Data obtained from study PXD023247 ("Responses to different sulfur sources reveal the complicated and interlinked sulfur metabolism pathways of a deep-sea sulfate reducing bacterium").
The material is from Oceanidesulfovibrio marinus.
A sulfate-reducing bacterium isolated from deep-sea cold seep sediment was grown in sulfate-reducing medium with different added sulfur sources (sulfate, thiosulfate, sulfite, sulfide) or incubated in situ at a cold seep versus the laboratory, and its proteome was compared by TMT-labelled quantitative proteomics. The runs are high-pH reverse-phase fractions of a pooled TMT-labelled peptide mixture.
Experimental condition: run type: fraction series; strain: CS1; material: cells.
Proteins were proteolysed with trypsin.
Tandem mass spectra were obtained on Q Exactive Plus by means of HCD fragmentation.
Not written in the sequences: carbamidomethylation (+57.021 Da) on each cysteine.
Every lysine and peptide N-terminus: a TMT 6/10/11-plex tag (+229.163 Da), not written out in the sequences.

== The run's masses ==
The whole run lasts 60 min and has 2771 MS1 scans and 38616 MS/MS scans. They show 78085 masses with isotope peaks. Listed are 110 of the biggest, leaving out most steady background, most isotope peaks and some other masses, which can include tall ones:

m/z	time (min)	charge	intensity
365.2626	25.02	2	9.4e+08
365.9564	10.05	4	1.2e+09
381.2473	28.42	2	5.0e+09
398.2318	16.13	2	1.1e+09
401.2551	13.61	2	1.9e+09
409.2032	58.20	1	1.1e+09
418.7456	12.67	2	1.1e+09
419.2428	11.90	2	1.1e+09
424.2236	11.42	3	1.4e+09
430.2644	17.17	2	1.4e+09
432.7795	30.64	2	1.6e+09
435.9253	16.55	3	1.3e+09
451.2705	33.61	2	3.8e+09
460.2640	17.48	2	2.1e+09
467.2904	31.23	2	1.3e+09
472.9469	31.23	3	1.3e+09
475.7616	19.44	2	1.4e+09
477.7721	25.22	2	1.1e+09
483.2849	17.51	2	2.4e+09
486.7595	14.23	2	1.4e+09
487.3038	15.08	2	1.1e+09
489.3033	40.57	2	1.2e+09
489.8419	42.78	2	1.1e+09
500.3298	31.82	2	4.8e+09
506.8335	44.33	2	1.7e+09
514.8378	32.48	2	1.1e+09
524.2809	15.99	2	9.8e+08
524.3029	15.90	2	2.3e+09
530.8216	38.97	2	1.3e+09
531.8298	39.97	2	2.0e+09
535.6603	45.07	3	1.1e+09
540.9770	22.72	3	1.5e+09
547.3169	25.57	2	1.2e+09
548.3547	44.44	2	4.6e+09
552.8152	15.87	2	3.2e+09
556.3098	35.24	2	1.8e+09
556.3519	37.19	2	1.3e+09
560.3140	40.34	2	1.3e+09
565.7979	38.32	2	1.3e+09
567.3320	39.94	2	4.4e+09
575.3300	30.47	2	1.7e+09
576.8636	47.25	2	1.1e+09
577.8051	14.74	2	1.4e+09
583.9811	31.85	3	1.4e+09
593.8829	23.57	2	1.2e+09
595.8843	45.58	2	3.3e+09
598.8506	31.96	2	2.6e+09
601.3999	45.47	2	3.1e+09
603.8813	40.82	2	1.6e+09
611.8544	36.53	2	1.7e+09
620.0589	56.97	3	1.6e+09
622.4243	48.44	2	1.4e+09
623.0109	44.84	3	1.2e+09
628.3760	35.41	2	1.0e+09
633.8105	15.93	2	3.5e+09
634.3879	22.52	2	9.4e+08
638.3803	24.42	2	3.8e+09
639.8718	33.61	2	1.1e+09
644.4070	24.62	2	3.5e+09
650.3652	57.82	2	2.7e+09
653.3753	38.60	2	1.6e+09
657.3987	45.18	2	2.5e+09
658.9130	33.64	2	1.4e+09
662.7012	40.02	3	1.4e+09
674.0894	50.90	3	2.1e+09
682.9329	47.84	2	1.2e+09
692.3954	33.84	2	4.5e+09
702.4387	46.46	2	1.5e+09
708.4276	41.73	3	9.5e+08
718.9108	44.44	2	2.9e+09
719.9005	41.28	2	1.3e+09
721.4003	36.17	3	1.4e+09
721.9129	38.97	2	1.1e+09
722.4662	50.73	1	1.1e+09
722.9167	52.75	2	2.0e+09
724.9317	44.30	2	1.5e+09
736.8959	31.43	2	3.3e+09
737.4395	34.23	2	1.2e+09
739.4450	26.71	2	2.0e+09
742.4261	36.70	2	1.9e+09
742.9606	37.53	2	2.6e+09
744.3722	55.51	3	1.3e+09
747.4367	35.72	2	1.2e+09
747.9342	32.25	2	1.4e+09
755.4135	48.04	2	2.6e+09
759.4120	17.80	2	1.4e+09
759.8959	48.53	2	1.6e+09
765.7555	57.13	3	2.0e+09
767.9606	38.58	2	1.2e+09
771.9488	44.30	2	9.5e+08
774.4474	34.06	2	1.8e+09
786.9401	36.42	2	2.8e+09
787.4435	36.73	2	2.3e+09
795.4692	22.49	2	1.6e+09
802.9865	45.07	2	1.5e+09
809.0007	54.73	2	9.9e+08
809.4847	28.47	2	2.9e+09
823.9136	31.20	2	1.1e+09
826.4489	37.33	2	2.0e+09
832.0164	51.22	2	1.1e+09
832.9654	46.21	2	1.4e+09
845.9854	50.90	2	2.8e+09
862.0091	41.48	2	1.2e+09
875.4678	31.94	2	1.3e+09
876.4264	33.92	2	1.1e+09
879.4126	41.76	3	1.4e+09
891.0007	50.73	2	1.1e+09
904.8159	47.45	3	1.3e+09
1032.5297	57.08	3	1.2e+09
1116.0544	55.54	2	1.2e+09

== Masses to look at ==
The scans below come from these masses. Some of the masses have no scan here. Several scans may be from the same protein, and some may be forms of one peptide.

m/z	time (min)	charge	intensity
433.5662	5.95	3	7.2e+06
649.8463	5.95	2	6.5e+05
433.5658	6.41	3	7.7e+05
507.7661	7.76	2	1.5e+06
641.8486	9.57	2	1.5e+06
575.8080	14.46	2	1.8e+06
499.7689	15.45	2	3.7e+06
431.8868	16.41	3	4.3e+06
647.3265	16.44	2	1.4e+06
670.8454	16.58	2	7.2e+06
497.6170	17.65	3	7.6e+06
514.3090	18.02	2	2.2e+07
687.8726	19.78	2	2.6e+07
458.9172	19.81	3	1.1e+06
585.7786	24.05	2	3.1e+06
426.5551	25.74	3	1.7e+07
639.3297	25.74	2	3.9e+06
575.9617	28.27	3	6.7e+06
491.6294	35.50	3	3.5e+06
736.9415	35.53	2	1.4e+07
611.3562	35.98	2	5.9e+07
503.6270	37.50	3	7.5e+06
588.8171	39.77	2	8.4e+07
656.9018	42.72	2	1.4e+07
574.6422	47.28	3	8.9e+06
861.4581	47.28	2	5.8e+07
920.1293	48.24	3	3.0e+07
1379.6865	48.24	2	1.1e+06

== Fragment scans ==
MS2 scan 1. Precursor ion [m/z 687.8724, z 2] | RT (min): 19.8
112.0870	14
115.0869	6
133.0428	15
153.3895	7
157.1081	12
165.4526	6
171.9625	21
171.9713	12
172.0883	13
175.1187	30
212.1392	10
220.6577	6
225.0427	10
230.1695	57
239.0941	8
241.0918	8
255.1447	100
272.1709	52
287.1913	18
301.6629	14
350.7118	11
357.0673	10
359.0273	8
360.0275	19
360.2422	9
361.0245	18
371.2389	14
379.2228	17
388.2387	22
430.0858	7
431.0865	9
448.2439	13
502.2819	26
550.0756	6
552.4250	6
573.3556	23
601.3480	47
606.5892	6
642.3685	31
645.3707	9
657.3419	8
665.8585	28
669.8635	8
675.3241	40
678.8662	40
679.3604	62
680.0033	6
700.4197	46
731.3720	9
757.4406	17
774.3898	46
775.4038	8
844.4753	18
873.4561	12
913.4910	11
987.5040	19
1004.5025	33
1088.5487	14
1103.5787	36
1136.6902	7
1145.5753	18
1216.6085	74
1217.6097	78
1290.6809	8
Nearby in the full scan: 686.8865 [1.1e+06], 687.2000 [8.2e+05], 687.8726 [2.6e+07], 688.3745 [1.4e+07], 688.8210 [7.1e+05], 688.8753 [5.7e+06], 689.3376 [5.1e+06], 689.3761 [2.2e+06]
Potential peptides:
- GTNVVGSCVPR (high, 99%)
Peaks accounted for:
y2-NH3 255.14
precursor-NH3^2 679.36
cleaved tag 230.17
y2 272.17
b4 601.35
y7 774.39
b5 700.42
y6 675.32
precursor-H2O^2 678.87
b9 1103.58
b8 1004.50
y1 175.12
b3 502.28
a4 573.36
b2 388.24
y9 987.50
b7 844.48
b1 287.19
b6 757.44
imm. C(cam) 133.04
y10 1088.55
imm. R-NH3 112.09
y3 371.24
y1-H2O 157.11
y8 873.46
a2 360.24

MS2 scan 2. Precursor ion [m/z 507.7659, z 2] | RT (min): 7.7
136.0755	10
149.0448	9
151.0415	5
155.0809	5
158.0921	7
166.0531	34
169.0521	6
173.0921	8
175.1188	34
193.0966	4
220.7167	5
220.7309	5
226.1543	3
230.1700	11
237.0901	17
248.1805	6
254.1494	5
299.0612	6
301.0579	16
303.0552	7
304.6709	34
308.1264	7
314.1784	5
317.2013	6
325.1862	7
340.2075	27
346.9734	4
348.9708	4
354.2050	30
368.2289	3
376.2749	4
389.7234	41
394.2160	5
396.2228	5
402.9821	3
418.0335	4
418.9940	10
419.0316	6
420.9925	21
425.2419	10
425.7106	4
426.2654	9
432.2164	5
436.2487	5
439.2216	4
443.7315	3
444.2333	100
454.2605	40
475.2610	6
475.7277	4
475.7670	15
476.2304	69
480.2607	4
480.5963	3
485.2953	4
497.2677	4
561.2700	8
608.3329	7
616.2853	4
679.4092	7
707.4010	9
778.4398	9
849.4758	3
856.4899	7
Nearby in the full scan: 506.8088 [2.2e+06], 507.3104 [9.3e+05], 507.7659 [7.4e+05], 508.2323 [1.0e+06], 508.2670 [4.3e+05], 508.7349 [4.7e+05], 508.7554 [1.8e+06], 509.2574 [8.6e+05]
Potential peptides:
- SHPGVAAM[Oxidation] (high, 99%)
Peaks accounted for:
b6^2 389.72
b2 454.26
b4^2 304.67
y1 166.05
b5^2 354.21
y2 237.09
precursor-CH4SO^2 475.77
cleaved tag 230.17
b7^2 425.24
b6 778.44
b5 707.40
a2 426.27
y2-CH4SO 173.09
y6 561.27
b4 608.33
int. PGVA 325.19
a5 679.41
y3 308.13
b1 317.20
int. PGV 254.15
int. PGVAA 396.22
b2-H2O 436.25
y6-CH4SO 497.27
b7 849.48

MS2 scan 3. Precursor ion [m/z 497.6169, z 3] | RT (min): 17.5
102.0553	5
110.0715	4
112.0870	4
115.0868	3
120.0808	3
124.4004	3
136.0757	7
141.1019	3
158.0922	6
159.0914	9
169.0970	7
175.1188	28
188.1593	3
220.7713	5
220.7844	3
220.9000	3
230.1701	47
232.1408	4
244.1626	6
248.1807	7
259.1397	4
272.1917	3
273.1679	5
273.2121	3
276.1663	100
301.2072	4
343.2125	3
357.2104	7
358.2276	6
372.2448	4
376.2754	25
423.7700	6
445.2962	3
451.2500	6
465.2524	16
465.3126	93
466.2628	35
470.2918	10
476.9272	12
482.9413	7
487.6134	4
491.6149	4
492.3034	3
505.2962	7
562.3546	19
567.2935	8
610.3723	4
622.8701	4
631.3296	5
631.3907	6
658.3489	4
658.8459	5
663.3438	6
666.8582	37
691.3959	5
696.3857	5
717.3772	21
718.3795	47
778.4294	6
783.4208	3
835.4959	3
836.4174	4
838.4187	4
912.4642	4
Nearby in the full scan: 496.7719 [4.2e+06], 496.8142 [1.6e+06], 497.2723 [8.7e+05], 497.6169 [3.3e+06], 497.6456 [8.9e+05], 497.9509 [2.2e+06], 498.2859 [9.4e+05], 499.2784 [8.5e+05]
Potential peptides:
- TRPESEWK (high, 99%)
Peaks accounted for:
cleaved tag 230.17
y1 376.28
y2 562.35
b6^2 465.25
b2-NH3 470.29
imm. W 159.09
b4^2 357.21
y4 778.43
b2^2 244.16
y2-NH3^2 273.17
imm. E 102.06
y3 691.40
b4-NH3 696.39
precursor-H2O^3 491.61
imm. R-NH3 112.09
b6-NH3 912.46
b5-NH3 783.42

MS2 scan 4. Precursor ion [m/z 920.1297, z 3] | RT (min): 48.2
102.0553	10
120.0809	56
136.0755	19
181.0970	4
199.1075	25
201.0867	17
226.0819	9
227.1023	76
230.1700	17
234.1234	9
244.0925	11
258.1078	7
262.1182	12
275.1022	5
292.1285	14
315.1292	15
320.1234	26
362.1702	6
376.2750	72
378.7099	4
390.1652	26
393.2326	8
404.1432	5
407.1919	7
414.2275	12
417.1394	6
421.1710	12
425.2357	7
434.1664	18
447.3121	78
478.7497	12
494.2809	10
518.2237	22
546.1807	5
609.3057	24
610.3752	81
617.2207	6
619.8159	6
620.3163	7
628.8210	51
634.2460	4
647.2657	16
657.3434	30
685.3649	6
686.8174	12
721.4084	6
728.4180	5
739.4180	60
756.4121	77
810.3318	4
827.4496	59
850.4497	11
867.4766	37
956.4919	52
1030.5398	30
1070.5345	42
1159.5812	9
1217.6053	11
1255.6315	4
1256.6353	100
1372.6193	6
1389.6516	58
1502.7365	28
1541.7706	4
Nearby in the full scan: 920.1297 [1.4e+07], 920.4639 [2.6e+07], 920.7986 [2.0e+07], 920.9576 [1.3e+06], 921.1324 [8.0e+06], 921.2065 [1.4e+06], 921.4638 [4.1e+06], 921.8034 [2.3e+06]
Potential peptides:
- YTYVAENFGDLPEYQEYAK (high, 99%)
Peaks accounted for:
y8 1256.64
y3 610.38
y2 447.31
b4 756.41
int. PE 227.10
y1 376.28
y4 739.42
b5 827.45
b10 1389.65
imm. F 120.08
b6 956.49
y8^2 628.82
b7 1070.53
y5 867.48
y6 1030.54
b3 657.34
b11 1502.74
int. FGD 320.12
int. PEY 390.17
int. PE-CO 199.11
int. PEYQ 518.22
imm. Y 136.08
int. NFGD 434.17
cleaved tag 230.17
int. AE 201.09
int. PEYQE 647.27
int. AEN 315.13
int. YQ 292.13
int. NF 262.12
int. EYQ 421.17
int. EN 244.09
b8 1217.61
y5-NH3 850.45
imm. E 102.06
b2 494.28
int. NF-CO 234.12
int. EN-H2O 226.08
y7 1159.58
b1 393.23
y8-H2O^2 M+1 620.32
int. QE 258.11
y5-H2O^2 425.24
y9^2 685.36
y4-H2O 721.41
y8-H2O^2 619.82
b10-NH3 1372.62
a4 728.42
int. PEYQEY 810.33
y11 1541.77

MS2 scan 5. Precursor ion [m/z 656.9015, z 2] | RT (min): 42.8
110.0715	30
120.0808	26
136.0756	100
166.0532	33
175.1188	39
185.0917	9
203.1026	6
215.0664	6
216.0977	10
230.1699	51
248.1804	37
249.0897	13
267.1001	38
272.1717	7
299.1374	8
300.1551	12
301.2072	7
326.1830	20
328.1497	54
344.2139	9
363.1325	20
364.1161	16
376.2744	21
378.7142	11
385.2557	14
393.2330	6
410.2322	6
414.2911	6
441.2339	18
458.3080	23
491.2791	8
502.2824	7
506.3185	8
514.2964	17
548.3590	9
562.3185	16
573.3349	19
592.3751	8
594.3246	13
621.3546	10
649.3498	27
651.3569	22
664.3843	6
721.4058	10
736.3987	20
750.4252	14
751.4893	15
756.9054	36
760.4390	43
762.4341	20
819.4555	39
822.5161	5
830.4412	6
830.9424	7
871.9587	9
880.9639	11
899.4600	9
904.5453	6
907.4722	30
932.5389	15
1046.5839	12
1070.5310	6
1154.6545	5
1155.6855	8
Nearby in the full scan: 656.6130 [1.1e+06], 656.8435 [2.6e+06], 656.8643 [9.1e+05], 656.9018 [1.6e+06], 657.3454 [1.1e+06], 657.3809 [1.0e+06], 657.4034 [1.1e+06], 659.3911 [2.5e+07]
Potential peptides:
- NFAPPLAVVR (low, 50%)
Peaks accounted for:
cleaved tag 230.17
y1 175.12
imm. F 120.08
b3 562.32
y7 751.49
b1 344.21
b2 491.28
y8 822.52

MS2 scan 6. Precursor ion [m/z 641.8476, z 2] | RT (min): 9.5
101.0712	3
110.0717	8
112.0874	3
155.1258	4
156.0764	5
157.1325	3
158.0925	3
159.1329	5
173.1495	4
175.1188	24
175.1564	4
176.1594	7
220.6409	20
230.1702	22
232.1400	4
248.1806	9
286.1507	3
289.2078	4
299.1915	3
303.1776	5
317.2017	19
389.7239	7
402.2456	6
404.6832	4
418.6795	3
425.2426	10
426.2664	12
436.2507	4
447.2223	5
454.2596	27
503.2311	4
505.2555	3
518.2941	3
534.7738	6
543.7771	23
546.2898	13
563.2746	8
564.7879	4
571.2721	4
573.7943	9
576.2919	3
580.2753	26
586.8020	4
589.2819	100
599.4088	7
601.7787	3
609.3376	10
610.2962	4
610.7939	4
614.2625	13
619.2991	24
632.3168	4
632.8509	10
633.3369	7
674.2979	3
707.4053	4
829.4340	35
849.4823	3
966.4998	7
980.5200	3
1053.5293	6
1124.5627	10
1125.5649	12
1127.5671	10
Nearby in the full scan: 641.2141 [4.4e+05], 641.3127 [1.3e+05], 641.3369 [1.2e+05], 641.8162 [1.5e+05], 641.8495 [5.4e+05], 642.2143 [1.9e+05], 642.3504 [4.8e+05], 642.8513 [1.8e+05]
Against scan 2, the neutral mass is about 268.16 Da heavier. Recurring here: scan 2's b1, b2, b5, b6^2, b7 and b7^2. Shifted by that mass: scan 2's y2 to 505.26 (y4 here), y3 to 576.29 (y5 here), y6 to 829.43 (y8 here).
Potential peptides:
- SHPGVAAMQR (high, 99%)
Peaks accounted for:
y8 829.43
b2 454.26
y1 175.12
cleaved tag 230.17
b1 317.20
a2 426.27
b7^2 425.24
imm. H 110.07
precursor-NH3^2 633.34
b6^2 389.72
y9 966.50
y2 303.18
a1 289.21
b5 707.41
b2-H2O 436.25
y2-NH3 286.15
b7 849.48
y5 576.29
imm. R-NH3 112.09
y1-NH3 158.09
y4 505.26
imm. Q 101.07
b8 980.52

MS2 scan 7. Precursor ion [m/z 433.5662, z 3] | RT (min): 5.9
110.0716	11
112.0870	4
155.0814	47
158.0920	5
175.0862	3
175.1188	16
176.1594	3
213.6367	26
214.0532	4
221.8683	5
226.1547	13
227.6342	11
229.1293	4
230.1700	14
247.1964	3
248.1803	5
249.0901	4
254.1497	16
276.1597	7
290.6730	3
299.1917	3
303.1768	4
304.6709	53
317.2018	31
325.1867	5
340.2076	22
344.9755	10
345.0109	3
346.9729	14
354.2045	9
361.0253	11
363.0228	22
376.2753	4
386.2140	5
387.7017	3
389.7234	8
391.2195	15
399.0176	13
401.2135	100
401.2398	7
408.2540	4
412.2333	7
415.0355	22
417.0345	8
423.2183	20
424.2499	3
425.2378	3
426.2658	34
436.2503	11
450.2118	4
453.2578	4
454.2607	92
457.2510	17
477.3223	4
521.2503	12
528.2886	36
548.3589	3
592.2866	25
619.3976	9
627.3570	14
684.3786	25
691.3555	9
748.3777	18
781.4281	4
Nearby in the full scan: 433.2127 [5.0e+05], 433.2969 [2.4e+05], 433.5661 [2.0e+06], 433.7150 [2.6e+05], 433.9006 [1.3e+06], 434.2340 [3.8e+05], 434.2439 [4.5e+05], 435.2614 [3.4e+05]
Compared with scan 6, this peptide measures about 16.00 Da heavier. The peaks in common include that scan's b1, b2, b6^2, b7^2, y1 and y2. Shifted by that mass: scan 6's y4 to 521.25, y5 to 592.29.
Potential peptides:
- SHPGVAAM[Oxidation]QR (high, 99%)
Peaks accounted for:
b2 454.26
b4^2 304.67
int. PG 155.08
y5-CH4SO 528.29
a2 426.27
b1 317.20
y7-CH4SO 684.38
y5 592.29
y8^2 423.22
y7 748.38
y4-CH4SO 457.25
int. PGV 254.15
y1 175.12
y8-CH4SO^2 391.22
y6-CH4SO 627.36
cleaved tag 230.17
y4 521.25
b2^2 227.63
imm. H 110.07
b2-H2O 436.25
y6 691.36
b5^2 354.20
b6^2 389.72
b3^2 276.16
precursor-CH4SO^3 412.23
y3-CH4SO 386.21
y1-NH3 158.09
int. PGVA 325.19
y8-CH4SO 781.43
y3 450.21
imm. R-NH3 112.09
y2 303.18
b7^2 425.24

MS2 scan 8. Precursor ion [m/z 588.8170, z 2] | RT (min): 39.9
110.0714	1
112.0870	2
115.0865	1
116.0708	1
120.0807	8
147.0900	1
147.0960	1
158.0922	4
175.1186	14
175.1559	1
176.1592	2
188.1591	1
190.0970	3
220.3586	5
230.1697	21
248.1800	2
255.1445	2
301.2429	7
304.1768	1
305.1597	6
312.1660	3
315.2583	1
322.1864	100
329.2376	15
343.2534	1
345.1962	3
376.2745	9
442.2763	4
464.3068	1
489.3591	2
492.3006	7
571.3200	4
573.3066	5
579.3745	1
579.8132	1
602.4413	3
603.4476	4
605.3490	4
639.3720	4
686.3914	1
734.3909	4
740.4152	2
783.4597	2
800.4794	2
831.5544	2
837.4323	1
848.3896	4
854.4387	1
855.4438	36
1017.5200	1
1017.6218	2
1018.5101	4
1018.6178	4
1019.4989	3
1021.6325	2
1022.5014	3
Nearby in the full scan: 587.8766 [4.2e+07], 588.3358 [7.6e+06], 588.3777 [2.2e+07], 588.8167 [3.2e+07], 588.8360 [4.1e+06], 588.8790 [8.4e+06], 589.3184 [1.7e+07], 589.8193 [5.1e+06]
Potential peptides:
- VYFTDFR (high, 99%)
Peaks accounted for:
y2 322.19
b5 855.44
cleaved tag 230.17
b1 329.24
y1 175.12
imm. F 120.08
a1 301.24
b2 492.30
y2-NH3 305.16
y6 848.39
y1-NH3 158.09
b3 639.37
b4 740.42
imm. R-NH3 112.09
y2-H2O 304.18
b5-H2O 837.43
precursor-H2O^2 579.81
a2 464.31
Probable co-eluting peptide: LFDEIGPR, charge 2, m/z 588.34; its peaks: y4 442.28, y5 571.32, b3 605.35, b4 734.39

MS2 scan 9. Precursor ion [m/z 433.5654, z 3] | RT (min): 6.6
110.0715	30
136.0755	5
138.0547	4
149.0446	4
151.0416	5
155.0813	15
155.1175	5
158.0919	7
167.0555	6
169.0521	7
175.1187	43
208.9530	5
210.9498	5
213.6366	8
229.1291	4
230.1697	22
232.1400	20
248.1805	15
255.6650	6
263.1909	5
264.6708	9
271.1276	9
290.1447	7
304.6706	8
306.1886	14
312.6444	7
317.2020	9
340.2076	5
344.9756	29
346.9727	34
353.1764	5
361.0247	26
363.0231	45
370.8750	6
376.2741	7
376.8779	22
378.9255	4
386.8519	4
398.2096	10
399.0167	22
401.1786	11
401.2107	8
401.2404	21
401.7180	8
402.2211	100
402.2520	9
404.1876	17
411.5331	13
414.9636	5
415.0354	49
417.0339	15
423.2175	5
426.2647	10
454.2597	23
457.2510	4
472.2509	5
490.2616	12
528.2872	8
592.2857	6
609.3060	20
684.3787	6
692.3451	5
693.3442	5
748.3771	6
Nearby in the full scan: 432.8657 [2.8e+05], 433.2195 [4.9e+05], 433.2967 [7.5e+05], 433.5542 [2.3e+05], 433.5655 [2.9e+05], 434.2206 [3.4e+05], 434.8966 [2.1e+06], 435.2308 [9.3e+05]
The same precursor as scan 7. The peaks in common include scan 7's b1, b2, b4^2, y1, y5, y7 and y8^2.
Potential peptides:
- SHPGVAAM[Oxidation]QR (high, 99%)
Peaks accounted for:
y1 175.12
imm. H 110.07
b2 454.26
cleaved tag 230.17
a2 426.26
b1 317.20
b4^2 304.67
y5-CH4SO 528.29
y1-NH3 158.09
y7 748.38
y7-CH4SO 684.38
y5 592.29
y8^2 423.22
y4-CH4SO 457.25

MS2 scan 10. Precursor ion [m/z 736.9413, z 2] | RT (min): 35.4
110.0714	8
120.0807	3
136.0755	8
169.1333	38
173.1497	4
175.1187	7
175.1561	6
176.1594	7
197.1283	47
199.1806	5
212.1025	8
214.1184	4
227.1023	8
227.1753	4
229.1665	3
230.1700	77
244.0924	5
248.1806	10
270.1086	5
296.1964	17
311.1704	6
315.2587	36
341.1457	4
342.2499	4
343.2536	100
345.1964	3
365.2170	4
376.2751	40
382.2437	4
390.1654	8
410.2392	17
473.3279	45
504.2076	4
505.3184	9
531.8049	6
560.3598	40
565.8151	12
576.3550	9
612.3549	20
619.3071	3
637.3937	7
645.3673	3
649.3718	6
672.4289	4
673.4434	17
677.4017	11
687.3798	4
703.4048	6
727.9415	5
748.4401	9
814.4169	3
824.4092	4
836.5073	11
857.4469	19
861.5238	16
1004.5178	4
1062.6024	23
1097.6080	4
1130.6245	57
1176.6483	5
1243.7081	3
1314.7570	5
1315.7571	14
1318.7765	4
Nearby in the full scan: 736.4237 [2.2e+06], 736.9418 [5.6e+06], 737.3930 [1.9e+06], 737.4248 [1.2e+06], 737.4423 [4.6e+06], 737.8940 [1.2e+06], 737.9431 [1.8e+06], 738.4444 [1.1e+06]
Potential peptides:
- LPGDLATAEK (high, 99%)
Peaks accounted for:
b1 343.25
cleaved tag 230.17
y9 1130.62
y1 376.28
a1 315.26
b4 612.35
y6 861.52
y9^2 565.82
y4 677.40
y3 576.36
y2 505.32
y5 748.44
int. PGD 270.11
b9 1097.61

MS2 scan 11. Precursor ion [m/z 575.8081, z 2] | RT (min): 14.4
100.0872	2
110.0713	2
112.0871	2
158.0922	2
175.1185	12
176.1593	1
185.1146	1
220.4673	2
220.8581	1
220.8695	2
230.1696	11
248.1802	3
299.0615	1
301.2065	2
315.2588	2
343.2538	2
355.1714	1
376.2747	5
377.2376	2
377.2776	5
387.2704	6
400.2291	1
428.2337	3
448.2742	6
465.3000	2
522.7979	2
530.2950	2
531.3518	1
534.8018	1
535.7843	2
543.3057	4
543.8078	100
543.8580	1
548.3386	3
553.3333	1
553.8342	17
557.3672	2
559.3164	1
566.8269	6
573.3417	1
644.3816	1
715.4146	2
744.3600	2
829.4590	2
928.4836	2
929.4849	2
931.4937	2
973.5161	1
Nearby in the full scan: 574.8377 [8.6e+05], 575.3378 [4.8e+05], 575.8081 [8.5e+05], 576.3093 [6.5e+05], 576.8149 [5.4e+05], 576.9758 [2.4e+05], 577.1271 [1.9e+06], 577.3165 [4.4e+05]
Potential peptides:
- LTEAAGGM[Oxidation]R (fairly high, 90%)
Peaks accounted for:
precursor-CH4SO^2 543.81
y1 175.12
cleaved tag 230.17
b1 343.25
y8-CH4SO 744.36
y1-NH3 158.09
a1 315.26
b7 829.46
b5 715.41
imm. R-NH3 112.09
b3 573.34
b4 644.38

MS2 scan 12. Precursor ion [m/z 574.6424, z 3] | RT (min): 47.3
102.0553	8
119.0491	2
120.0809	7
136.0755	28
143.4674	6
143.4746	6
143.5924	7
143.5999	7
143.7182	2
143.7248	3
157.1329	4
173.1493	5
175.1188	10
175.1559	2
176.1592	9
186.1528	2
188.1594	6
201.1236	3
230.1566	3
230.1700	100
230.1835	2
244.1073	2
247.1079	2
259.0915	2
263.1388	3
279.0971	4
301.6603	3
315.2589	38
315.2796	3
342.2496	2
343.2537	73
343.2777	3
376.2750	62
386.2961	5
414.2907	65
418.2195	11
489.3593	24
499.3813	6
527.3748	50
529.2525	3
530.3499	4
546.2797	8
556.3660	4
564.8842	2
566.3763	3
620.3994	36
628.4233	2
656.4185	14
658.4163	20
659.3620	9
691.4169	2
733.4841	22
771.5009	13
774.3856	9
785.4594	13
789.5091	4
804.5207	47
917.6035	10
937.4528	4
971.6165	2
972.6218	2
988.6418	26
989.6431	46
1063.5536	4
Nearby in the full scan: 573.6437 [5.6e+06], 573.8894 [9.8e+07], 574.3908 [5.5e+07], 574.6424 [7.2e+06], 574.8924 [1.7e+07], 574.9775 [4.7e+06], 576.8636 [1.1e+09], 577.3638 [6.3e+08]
Potential peptides:
- LAIEEYDLQGWR (high, 99%)
Peaks accounted for:
cleaved tag 230.17
b1 343.25
b2 414.29
b3 527.37
a1 315.26
imm. Y 136.08
b4 656.42
b5 785.46
y3 418.22
y1 175.12
y5 659.36
y6 774.39
imm. E 102.06
y4 546.28
a3 499.38
a2 386.30
y7 937.45
b7 1063.55
y4-NH3 529.25
a4 628.42

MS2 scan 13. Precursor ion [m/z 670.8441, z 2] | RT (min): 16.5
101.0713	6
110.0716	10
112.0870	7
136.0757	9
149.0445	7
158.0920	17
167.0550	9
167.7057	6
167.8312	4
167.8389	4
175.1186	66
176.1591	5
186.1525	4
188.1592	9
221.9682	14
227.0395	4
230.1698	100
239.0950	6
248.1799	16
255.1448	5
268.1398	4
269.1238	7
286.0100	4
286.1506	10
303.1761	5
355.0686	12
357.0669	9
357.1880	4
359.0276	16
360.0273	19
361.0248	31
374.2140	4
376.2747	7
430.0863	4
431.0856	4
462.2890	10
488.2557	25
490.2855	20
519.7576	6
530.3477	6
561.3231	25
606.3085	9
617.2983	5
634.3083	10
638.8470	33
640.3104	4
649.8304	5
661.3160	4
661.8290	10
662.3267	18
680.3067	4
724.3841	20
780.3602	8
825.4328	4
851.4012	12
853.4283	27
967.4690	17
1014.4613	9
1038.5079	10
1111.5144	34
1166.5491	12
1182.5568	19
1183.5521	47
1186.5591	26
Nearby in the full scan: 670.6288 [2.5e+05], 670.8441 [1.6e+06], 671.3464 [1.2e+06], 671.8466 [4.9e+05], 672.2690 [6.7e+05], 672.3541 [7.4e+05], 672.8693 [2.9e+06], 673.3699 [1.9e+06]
Potential peptides:
- PYAYENAQR (high, 99%)
Peaks accounted for:
cleaved tag 230.17
y1 175.12
b5 853.43
y4 488.26
b3 561.32
b2 490.29
b4 724.38
precursor-NH3^2 662.33
b6 967.47
y1-NH3 158.09
y7 851.40
b7 1038.51
y2-NH3 286.15
a2 462.29
imm. Y 136.08
y8 1014.46
y6 780.36
imm. R-NH3 112.09
imm. Q 101.07
y2 303.18
y5 617.30
a5 825.43
y3-NH3 357.19
y3 374.21

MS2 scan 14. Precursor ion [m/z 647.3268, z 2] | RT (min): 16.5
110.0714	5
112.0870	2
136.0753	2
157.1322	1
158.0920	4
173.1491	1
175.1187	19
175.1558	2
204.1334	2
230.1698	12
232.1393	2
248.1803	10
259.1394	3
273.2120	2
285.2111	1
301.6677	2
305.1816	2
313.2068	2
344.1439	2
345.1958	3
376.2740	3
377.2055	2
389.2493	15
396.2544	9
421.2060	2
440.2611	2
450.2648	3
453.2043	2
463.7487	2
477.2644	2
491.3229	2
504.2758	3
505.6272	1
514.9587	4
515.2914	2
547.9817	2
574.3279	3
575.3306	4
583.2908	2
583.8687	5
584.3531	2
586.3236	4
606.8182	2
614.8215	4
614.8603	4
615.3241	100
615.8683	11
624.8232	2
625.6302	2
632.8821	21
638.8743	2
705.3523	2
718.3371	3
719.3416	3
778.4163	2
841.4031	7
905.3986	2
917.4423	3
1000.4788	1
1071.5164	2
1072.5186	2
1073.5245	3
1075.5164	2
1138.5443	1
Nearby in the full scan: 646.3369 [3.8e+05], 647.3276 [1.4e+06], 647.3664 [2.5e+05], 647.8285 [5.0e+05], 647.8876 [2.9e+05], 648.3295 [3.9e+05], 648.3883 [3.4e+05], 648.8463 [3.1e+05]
Potential peptides:
- M[Oxidation]HFEDITR (fairly high, 95%)
Peaks accounted for:
precursor-CH4SO^2 615.32
y1 175.12
y3 389.25
cleaved tag 230.17
b5-CH4SO 841.40
imm. H 110.07
y1-NH3 158.09
y4 504.28
y2-NH3 259.14
b2-CH4SO 450.26
y7 917.44
imm. R-NH3 112.09
b5 905.40
b1 377.21
b5^2 453.20
b6-H2O 1000.48

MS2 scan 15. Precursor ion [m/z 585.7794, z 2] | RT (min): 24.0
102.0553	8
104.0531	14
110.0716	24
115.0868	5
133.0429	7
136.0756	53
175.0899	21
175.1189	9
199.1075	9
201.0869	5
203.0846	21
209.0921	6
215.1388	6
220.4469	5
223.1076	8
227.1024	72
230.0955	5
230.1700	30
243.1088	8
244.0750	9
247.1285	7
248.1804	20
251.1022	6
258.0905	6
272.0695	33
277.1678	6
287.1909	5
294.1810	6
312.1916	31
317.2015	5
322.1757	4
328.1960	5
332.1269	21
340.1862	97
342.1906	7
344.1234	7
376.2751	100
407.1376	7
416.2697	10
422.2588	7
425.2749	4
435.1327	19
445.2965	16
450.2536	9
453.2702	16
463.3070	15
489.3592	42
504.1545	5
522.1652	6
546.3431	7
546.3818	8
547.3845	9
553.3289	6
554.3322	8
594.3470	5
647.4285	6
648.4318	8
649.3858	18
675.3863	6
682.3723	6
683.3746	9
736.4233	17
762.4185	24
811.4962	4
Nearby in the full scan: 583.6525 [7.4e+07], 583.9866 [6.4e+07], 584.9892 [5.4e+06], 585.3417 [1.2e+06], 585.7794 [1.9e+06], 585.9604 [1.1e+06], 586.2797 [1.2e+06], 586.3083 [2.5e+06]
Potential peptides: none found

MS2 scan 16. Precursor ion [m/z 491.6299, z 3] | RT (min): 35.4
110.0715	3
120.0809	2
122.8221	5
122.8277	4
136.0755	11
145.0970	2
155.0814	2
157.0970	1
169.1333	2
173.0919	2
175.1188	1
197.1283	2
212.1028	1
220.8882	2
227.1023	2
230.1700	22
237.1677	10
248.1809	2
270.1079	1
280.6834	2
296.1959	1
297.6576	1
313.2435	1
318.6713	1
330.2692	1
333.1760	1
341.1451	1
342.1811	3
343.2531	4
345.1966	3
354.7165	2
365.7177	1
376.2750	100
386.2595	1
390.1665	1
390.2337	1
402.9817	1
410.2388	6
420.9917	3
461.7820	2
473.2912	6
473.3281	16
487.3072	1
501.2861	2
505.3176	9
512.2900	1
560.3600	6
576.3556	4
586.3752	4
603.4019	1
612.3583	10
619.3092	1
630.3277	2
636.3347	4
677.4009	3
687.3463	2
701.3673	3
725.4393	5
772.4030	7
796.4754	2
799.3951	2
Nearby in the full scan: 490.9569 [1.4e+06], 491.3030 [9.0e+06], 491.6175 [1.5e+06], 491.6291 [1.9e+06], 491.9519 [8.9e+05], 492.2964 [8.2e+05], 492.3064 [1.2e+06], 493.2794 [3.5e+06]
Same neutral mass as scan 10, at another charge and at about the same time. Shared peaks include that scan's b1, b4, y1, y2, y3 and y4.
Potential peptides:
- LPGDLATAEK (high, 99%)
Peaks accounted for:
y1 376.28
cleaved tag 230.17
b4 612.36
y2 505.32
b5 725.44
y3 576.36
b1 343.25
y4 677.40
y8^3 345.20
int. AT 173.09
b6 796.48
int. PG 155.08
int. AT-CO 145.10
y2-H2O 487.31
int. PGD 270.11
y5-H2O^2 365.72

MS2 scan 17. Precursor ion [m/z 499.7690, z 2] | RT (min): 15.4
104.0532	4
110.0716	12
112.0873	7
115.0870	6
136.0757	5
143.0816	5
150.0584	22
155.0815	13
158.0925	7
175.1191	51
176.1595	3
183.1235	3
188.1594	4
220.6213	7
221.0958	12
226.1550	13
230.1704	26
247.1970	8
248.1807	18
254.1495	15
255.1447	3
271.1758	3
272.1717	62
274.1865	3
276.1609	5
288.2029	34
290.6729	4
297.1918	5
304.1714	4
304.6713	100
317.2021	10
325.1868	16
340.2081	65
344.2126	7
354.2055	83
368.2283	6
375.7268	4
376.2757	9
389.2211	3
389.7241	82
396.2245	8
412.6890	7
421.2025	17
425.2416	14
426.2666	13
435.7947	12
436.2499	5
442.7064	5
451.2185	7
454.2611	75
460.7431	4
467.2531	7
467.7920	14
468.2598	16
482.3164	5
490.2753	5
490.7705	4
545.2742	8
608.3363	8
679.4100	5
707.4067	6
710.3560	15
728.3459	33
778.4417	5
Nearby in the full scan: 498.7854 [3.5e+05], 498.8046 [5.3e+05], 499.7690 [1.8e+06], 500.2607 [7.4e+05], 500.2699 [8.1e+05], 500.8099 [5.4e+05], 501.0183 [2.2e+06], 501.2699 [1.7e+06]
Relative to scan 2, the neutral mass is about 15.99 Da lighter. The peaks in common include scan 2's b2, b4, b4^2, b5, b5^2, b6, b6^2 and b7^2. Shifted by that mass: that scan's y1 to 150.06, y2 to 221.10, y6 to 545.27.
Potential peptides:
- SHPGVAAM (fairly high, 95%)
Peaks accounted for:
b4^2 304.67
b5^2 354.21
b6^2 389.72
b2 454.26
cleaved tag 230.17
y1 150.06
int. PGVA 325.19
int. PGV 254.15
b7^2 425.24
int. PG 155.08
a2 426.27
imm. H 110.07
y2 221.10
b1 317.20
b4 608.34
int. PGVAA 396.22
y6 545.27
b5 707.41
int. AA-CO 115.09
int. AA 143.08
b6 778.44
b2-H2O 436.25
a5 679.41
imm. M 104.05

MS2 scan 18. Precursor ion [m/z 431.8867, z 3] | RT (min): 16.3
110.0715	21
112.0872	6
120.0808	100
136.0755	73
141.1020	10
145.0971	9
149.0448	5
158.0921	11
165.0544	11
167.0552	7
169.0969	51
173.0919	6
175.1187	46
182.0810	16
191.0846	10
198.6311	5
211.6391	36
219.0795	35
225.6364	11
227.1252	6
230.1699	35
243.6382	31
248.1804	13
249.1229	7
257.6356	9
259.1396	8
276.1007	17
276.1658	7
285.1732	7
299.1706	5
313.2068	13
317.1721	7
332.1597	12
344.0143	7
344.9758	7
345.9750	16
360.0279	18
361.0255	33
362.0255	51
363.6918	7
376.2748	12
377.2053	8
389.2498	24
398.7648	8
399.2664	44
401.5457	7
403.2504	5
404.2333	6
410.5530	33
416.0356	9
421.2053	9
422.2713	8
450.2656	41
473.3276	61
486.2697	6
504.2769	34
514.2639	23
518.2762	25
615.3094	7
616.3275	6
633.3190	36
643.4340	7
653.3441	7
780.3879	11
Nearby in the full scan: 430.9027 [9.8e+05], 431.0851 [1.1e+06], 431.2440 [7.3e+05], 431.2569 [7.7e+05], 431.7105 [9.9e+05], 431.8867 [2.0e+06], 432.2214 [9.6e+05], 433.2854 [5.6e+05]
Same neutral mass as scan 14, in a different charge state and at about the same time. Shared peaks include scan 14's b1, y1, y3 and y4.
Potential peptides:
- M[Oxidation]HFEDITR (high, 99%)
Peaks accounted for:
imm. F 120.08
y1 175.12
b2-CH4SO 450.27
y5 633.32
cleaved tag 230.17
y4 504.28
precursor-CH4SO^3 410.55
y4-H2O^2 243.64
y3 389.25
b2 514.26
imm. H 110.07
y1-NH3 158.09
y6 780.39
b2^2 257.64
b1 377.21
y2-NH3 259.14
y2 276.17
y5-H2O 615.31
imm. R-NH3 112.09
a2 486.27

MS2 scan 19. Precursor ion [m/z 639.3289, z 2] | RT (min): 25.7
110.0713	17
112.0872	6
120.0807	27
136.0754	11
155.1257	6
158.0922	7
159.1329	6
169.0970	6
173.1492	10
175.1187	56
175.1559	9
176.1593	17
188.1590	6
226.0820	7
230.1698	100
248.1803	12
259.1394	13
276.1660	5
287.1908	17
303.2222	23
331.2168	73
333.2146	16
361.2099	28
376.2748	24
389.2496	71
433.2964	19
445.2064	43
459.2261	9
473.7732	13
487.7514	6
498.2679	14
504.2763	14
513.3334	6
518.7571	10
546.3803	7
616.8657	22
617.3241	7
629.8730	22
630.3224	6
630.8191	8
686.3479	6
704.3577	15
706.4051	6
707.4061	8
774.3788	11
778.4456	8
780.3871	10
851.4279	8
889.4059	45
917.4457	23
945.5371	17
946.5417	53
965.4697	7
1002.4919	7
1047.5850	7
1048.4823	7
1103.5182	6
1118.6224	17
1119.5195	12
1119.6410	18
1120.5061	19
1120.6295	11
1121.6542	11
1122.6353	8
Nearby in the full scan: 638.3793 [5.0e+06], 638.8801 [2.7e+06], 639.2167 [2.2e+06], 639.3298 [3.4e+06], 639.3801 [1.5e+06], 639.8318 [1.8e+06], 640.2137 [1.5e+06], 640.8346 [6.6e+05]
Compared with scan 18, this peptide measures about 16.00 Da lighter. Shared peaks include scan 18's y1, y2, y3, y4 and y6. Moved by the same mass: that scan's b1 to 361.21, b2 to 498.27.
Potential peptides:
- MHFEDITR (high, 99%)
Peaks accounted for:
cleaved tag 230.17
y3 389.25
y1 175.12
b5 889.41
b5^2 445.21
b1 361.21
imm. F 120.08
y7 917.45
imm. H 110.07
a1 333.21
b2 498.27
y4 504.28
y2-NH3 259.14
b4 774.38
y6 780.39
y7^2 459.23
precursor-NH3^2 630.82
y1-NH3 158.09
b6 1002.49
precursor-H2O^2 630.32
imm. R-NH3 112.09
y2 276.17

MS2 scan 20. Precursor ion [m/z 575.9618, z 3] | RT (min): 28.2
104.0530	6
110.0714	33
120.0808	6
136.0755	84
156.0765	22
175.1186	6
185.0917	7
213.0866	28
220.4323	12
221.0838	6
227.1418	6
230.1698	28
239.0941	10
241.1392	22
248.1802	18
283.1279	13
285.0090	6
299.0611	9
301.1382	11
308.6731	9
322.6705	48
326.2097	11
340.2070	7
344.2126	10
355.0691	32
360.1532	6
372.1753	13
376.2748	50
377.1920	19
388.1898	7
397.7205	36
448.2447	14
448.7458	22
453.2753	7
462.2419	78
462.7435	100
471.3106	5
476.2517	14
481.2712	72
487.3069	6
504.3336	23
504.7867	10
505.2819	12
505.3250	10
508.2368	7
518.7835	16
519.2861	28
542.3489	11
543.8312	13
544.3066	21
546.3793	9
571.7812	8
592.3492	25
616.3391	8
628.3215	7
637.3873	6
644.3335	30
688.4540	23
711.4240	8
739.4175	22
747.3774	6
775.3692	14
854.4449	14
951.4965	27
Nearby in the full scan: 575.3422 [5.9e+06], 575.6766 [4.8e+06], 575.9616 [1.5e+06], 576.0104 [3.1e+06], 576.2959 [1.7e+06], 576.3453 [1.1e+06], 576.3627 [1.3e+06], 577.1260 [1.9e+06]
Potential peptides:
- GGHYMPDFSEK (high, 99%)
Peaks accounted for:
imm. Y 136.08
b3 481.27
y1 376.27
b4^2 322.67
imm. H 110.07
b4 644.33
cleaved tag 230.17
int. PD 213.09
y6 951.50
y3 592.35
y4 739.42
b3^2 241.14
y6^2 476.25
y5 854.44
b5 775.37
b2 344.21
a4 616.34
b5^2 388.19
int. PD-CO 185.09
a3 453.28
imm. F 120.08
imm. M 104.05
y2-H2O 487.31
a5 747.38
int. PDF 360.15

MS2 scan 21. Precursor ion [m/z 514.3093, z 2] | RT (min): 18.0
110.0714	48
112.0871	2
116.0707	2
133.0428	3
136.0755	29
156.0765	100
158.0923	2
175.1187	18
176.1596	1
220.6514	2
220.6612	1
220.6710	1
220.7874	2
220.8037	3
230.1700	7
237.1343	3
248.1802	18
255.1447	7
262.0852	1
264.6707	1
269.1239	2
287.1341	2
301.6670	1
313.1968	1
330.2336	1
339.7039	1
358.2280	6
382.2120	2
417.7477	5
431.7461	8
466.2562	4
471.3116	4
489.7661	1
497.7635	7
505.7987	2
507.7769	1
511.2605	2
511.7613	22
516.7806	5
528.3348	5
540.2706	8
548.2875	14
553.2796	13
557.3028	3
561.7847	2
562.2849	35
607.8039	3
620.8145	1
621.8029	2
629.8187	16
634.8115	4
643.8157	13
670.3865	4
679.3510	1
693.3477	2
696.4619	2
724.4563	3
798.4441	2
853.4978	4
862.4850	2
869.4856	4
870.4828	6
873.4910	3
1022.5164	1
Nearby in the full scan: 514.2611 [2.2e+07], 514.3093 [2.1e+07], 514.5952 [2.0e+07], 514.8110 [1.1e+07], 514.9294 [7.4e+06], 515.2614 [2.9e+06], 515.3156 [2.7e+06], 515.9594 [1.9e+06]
Potential peptides:
- QLGPVER (fairly high, 90%)
Peaks accounted for:
y1 175.12
cleaved tag 230.17
b1 358.23
b3 528.33
b6 853.50
y6 670.39
b2 471.31
b5 724.46
y5 557.30
y2-NH3 287.13
imm. R-NH3 112.09
y1-NH3 158.09
precursor-NH3^2 505.80
a5 696.46
a1 330.23

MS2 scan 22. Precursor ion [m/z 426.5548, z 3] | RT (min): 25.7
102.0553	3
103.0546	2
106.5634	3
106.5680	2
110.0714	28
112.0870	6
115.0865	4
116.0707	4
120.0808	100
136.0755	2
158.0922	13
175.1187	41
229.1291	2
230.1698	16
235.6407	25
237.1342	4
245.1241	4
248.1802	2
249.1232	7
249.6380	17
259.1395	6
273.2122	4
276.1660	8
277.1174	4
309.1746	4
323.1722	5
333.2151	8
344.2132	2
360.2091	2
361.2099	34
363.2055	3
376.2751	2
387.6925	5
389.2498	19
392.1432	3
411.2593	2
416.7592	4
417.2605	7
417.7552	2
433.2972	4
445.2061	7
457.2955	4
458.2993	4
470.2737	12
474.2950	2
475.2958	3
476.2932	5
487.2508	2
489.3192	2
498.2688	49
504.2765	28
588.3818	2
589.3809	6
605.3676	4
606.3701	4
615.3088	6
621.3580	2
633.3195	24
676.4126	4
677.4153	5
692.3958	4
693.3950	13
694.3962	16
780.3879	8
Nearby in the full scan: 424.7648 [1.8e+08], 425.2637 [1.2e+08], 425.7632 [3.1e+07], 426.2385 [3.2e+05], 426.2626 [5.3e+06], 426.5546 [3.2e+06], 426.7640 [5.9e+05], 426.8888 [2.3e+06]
Same neutral mass as scan 19, in a different charge state and at about the same time. Shared peaks include that scan's b1, b2, b5^2, y1, y2, y3, y4 and y6.
Potential peptides:
- MHFEDITR (high, 99%)
Peaks accounted for:
imm. F 120.08
b2 498.27
y1 175.12
b1 361.21
imm. H 110.07
y4 504.28
y5 633.32
y3 389.25
b2^2 249.64
cleaved tag 230.17
y1-NH3 158.09
a2 470.27
a1 333.22
y6 780.39
y2 276.17
b5^2 445.21
int. FE-CO 249.12
y2-NH3 259.14
imm. R-NH3 112.09
y5-H2O 615.31
b4^2 387.69
b3^2 323.17
int. FE 277.12
int. FED 392.14
imm. E 102.06
y4-NH3 487.25

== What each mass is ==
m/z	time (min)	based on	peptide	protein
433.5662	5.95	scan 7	SHPGVAAM[Oxidation]QR	Histone-lysine N-methyltransferase (A0ABX6NHI6)
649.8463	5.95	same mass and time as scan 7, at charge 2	SHPGVAAM[Oxidation]QR	Histone-lysine N-methyltransferase (A0ABX6NHI6)
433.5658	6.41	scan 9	SHPGVAAM[Oxidation]QR	Histone-lysine N-methyltransferase (A0ABX6NHI6)
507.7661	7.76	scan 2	SHPGVAAM[Oxidation]	Histone-lysine N-methyltransferase (A0ABX6NHI6)
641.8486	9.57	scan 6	SHPGVAAMQR	Histone-lysine N-methyltransferase (A0ABX6NHI6)
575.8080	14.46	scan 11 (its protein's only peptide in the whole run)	LTEAAGGM[Oxidation]R	ruvC (rests on one peptide)
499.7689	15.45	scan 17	SHPGVAAM	Histone-lysine N-methyltransferase (A0ABX6NHI6)
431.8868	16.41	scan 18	M[Oxidation]HFEDITR	Histone-lysine N-methyltransferase (A0ABX6NHI6)
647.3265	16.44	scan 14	M[Oxidation]HFEDITR	Histone-lysine N-methyltransferase (A0ABX6NHI6)
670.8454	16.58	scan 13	PYAYENAQR	Glycine betaine ABC transporter substrate-binding protein (A0ABX6NLA8)
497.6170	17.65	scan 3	TRPESEWK	4Fe-4S ferredoxin (A0A6P1ZBW3)
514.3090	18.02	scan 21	QLGPVER	FAD-binding protein (A0A6P1ZKQ7)
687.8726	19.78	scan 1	GTNVVGSCVPR	FAD-binding protein (A0A6P1ZKQ7)
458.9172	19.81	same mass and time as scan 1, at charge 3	GTNVVGSCVPR	FAD-binding protein (A0A6P1ZKQ7)
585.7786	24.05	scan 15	unlabelled	-
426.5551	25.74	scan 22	MHFEDITR	Histone-lysine N-methyltransferase (A0ABX6NHI6)
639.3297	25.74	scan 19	MHFEDITR	Histone-lysine N-methyltransferase (A0ABX6NHI6)
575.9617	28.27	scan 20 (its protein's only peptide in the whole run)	GGHYMPDFSEK	Glucosyl transferase GtrII (A0ABX6NIB3) (rests on one peptide)
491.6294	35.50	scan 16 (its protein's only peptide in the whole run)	LPGDLATAEK	D,D-heptose 1,7-bisphosphate phosphatase (A0A6P1ZKB3) (rests on one peptide)
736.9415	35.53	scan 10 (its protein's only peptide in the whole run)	LPGDLATAEK	D,D-heptose 1,7-bisphosphate phosphatase (A0A6P1ZKB3) (rests on one peptide)
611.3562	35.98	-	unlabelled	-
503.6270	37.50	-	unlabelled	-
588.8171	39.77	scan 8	VYFTDFR	4Fe-4S ferredoxin (A0A6P1ZBW3)
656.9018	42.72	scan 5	NFAPPLAVVR (only a guess)	FAD-binding protein (A0A6P1ZKQ7), if the peptide is right
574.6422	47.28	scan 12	LAIEEYDLQGWR	Glycine betaine ABC transporter substrate-binding protein (A0ABX6NLA8)
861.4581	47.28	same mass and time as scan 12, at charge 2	LAIEEYDLQGWR	Glycine betaine ABC transporter substrate-binding protein (A0ABX6NLA8)
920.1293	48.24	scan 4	YTYVAENFGDLPEYQEYAK	Outer membrane protein assembly factor BamD (A0A6P1ZJD9)
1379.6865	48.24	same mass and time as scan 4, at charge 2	YTYVAENFGDLPEYQEYAK	Outer membrane protein assembly factor BamD (A0A6P1ZJD9)

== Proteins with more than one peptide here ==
- Scans 1 and 21: 2 peptides of FAD-binding protein (DQK91_00165, A0A6P1ZKQ7). These scans cover residues 80-90 and 437-443 of its 465 residues. Scan 5 may belong here too.
- Scans 2, 6, 7, 9, 14, 17, 18, 19 and 22: 3 peptides of Histone-lysine N-methyltransferase (E8L03_14670, A0ABX6NHI6). These scans cover residues 172-179 and 398-407 of its 449 residues.
- Scans 3 and 8: 2 peptides of 4Fe-4S ferredoxin (DQK91_18085, A0A6P1ZBW3). These scans cover residues 6-12 and 348-355 of its 377 residues.
- Scans 12 and 13: 2 peptides of Glycine betaine ABC transporter substrate-binding protein (E8L03_18635, A0ABX6NLA8). These scans cover residues 180-191 and 288-296 of its 310 residues.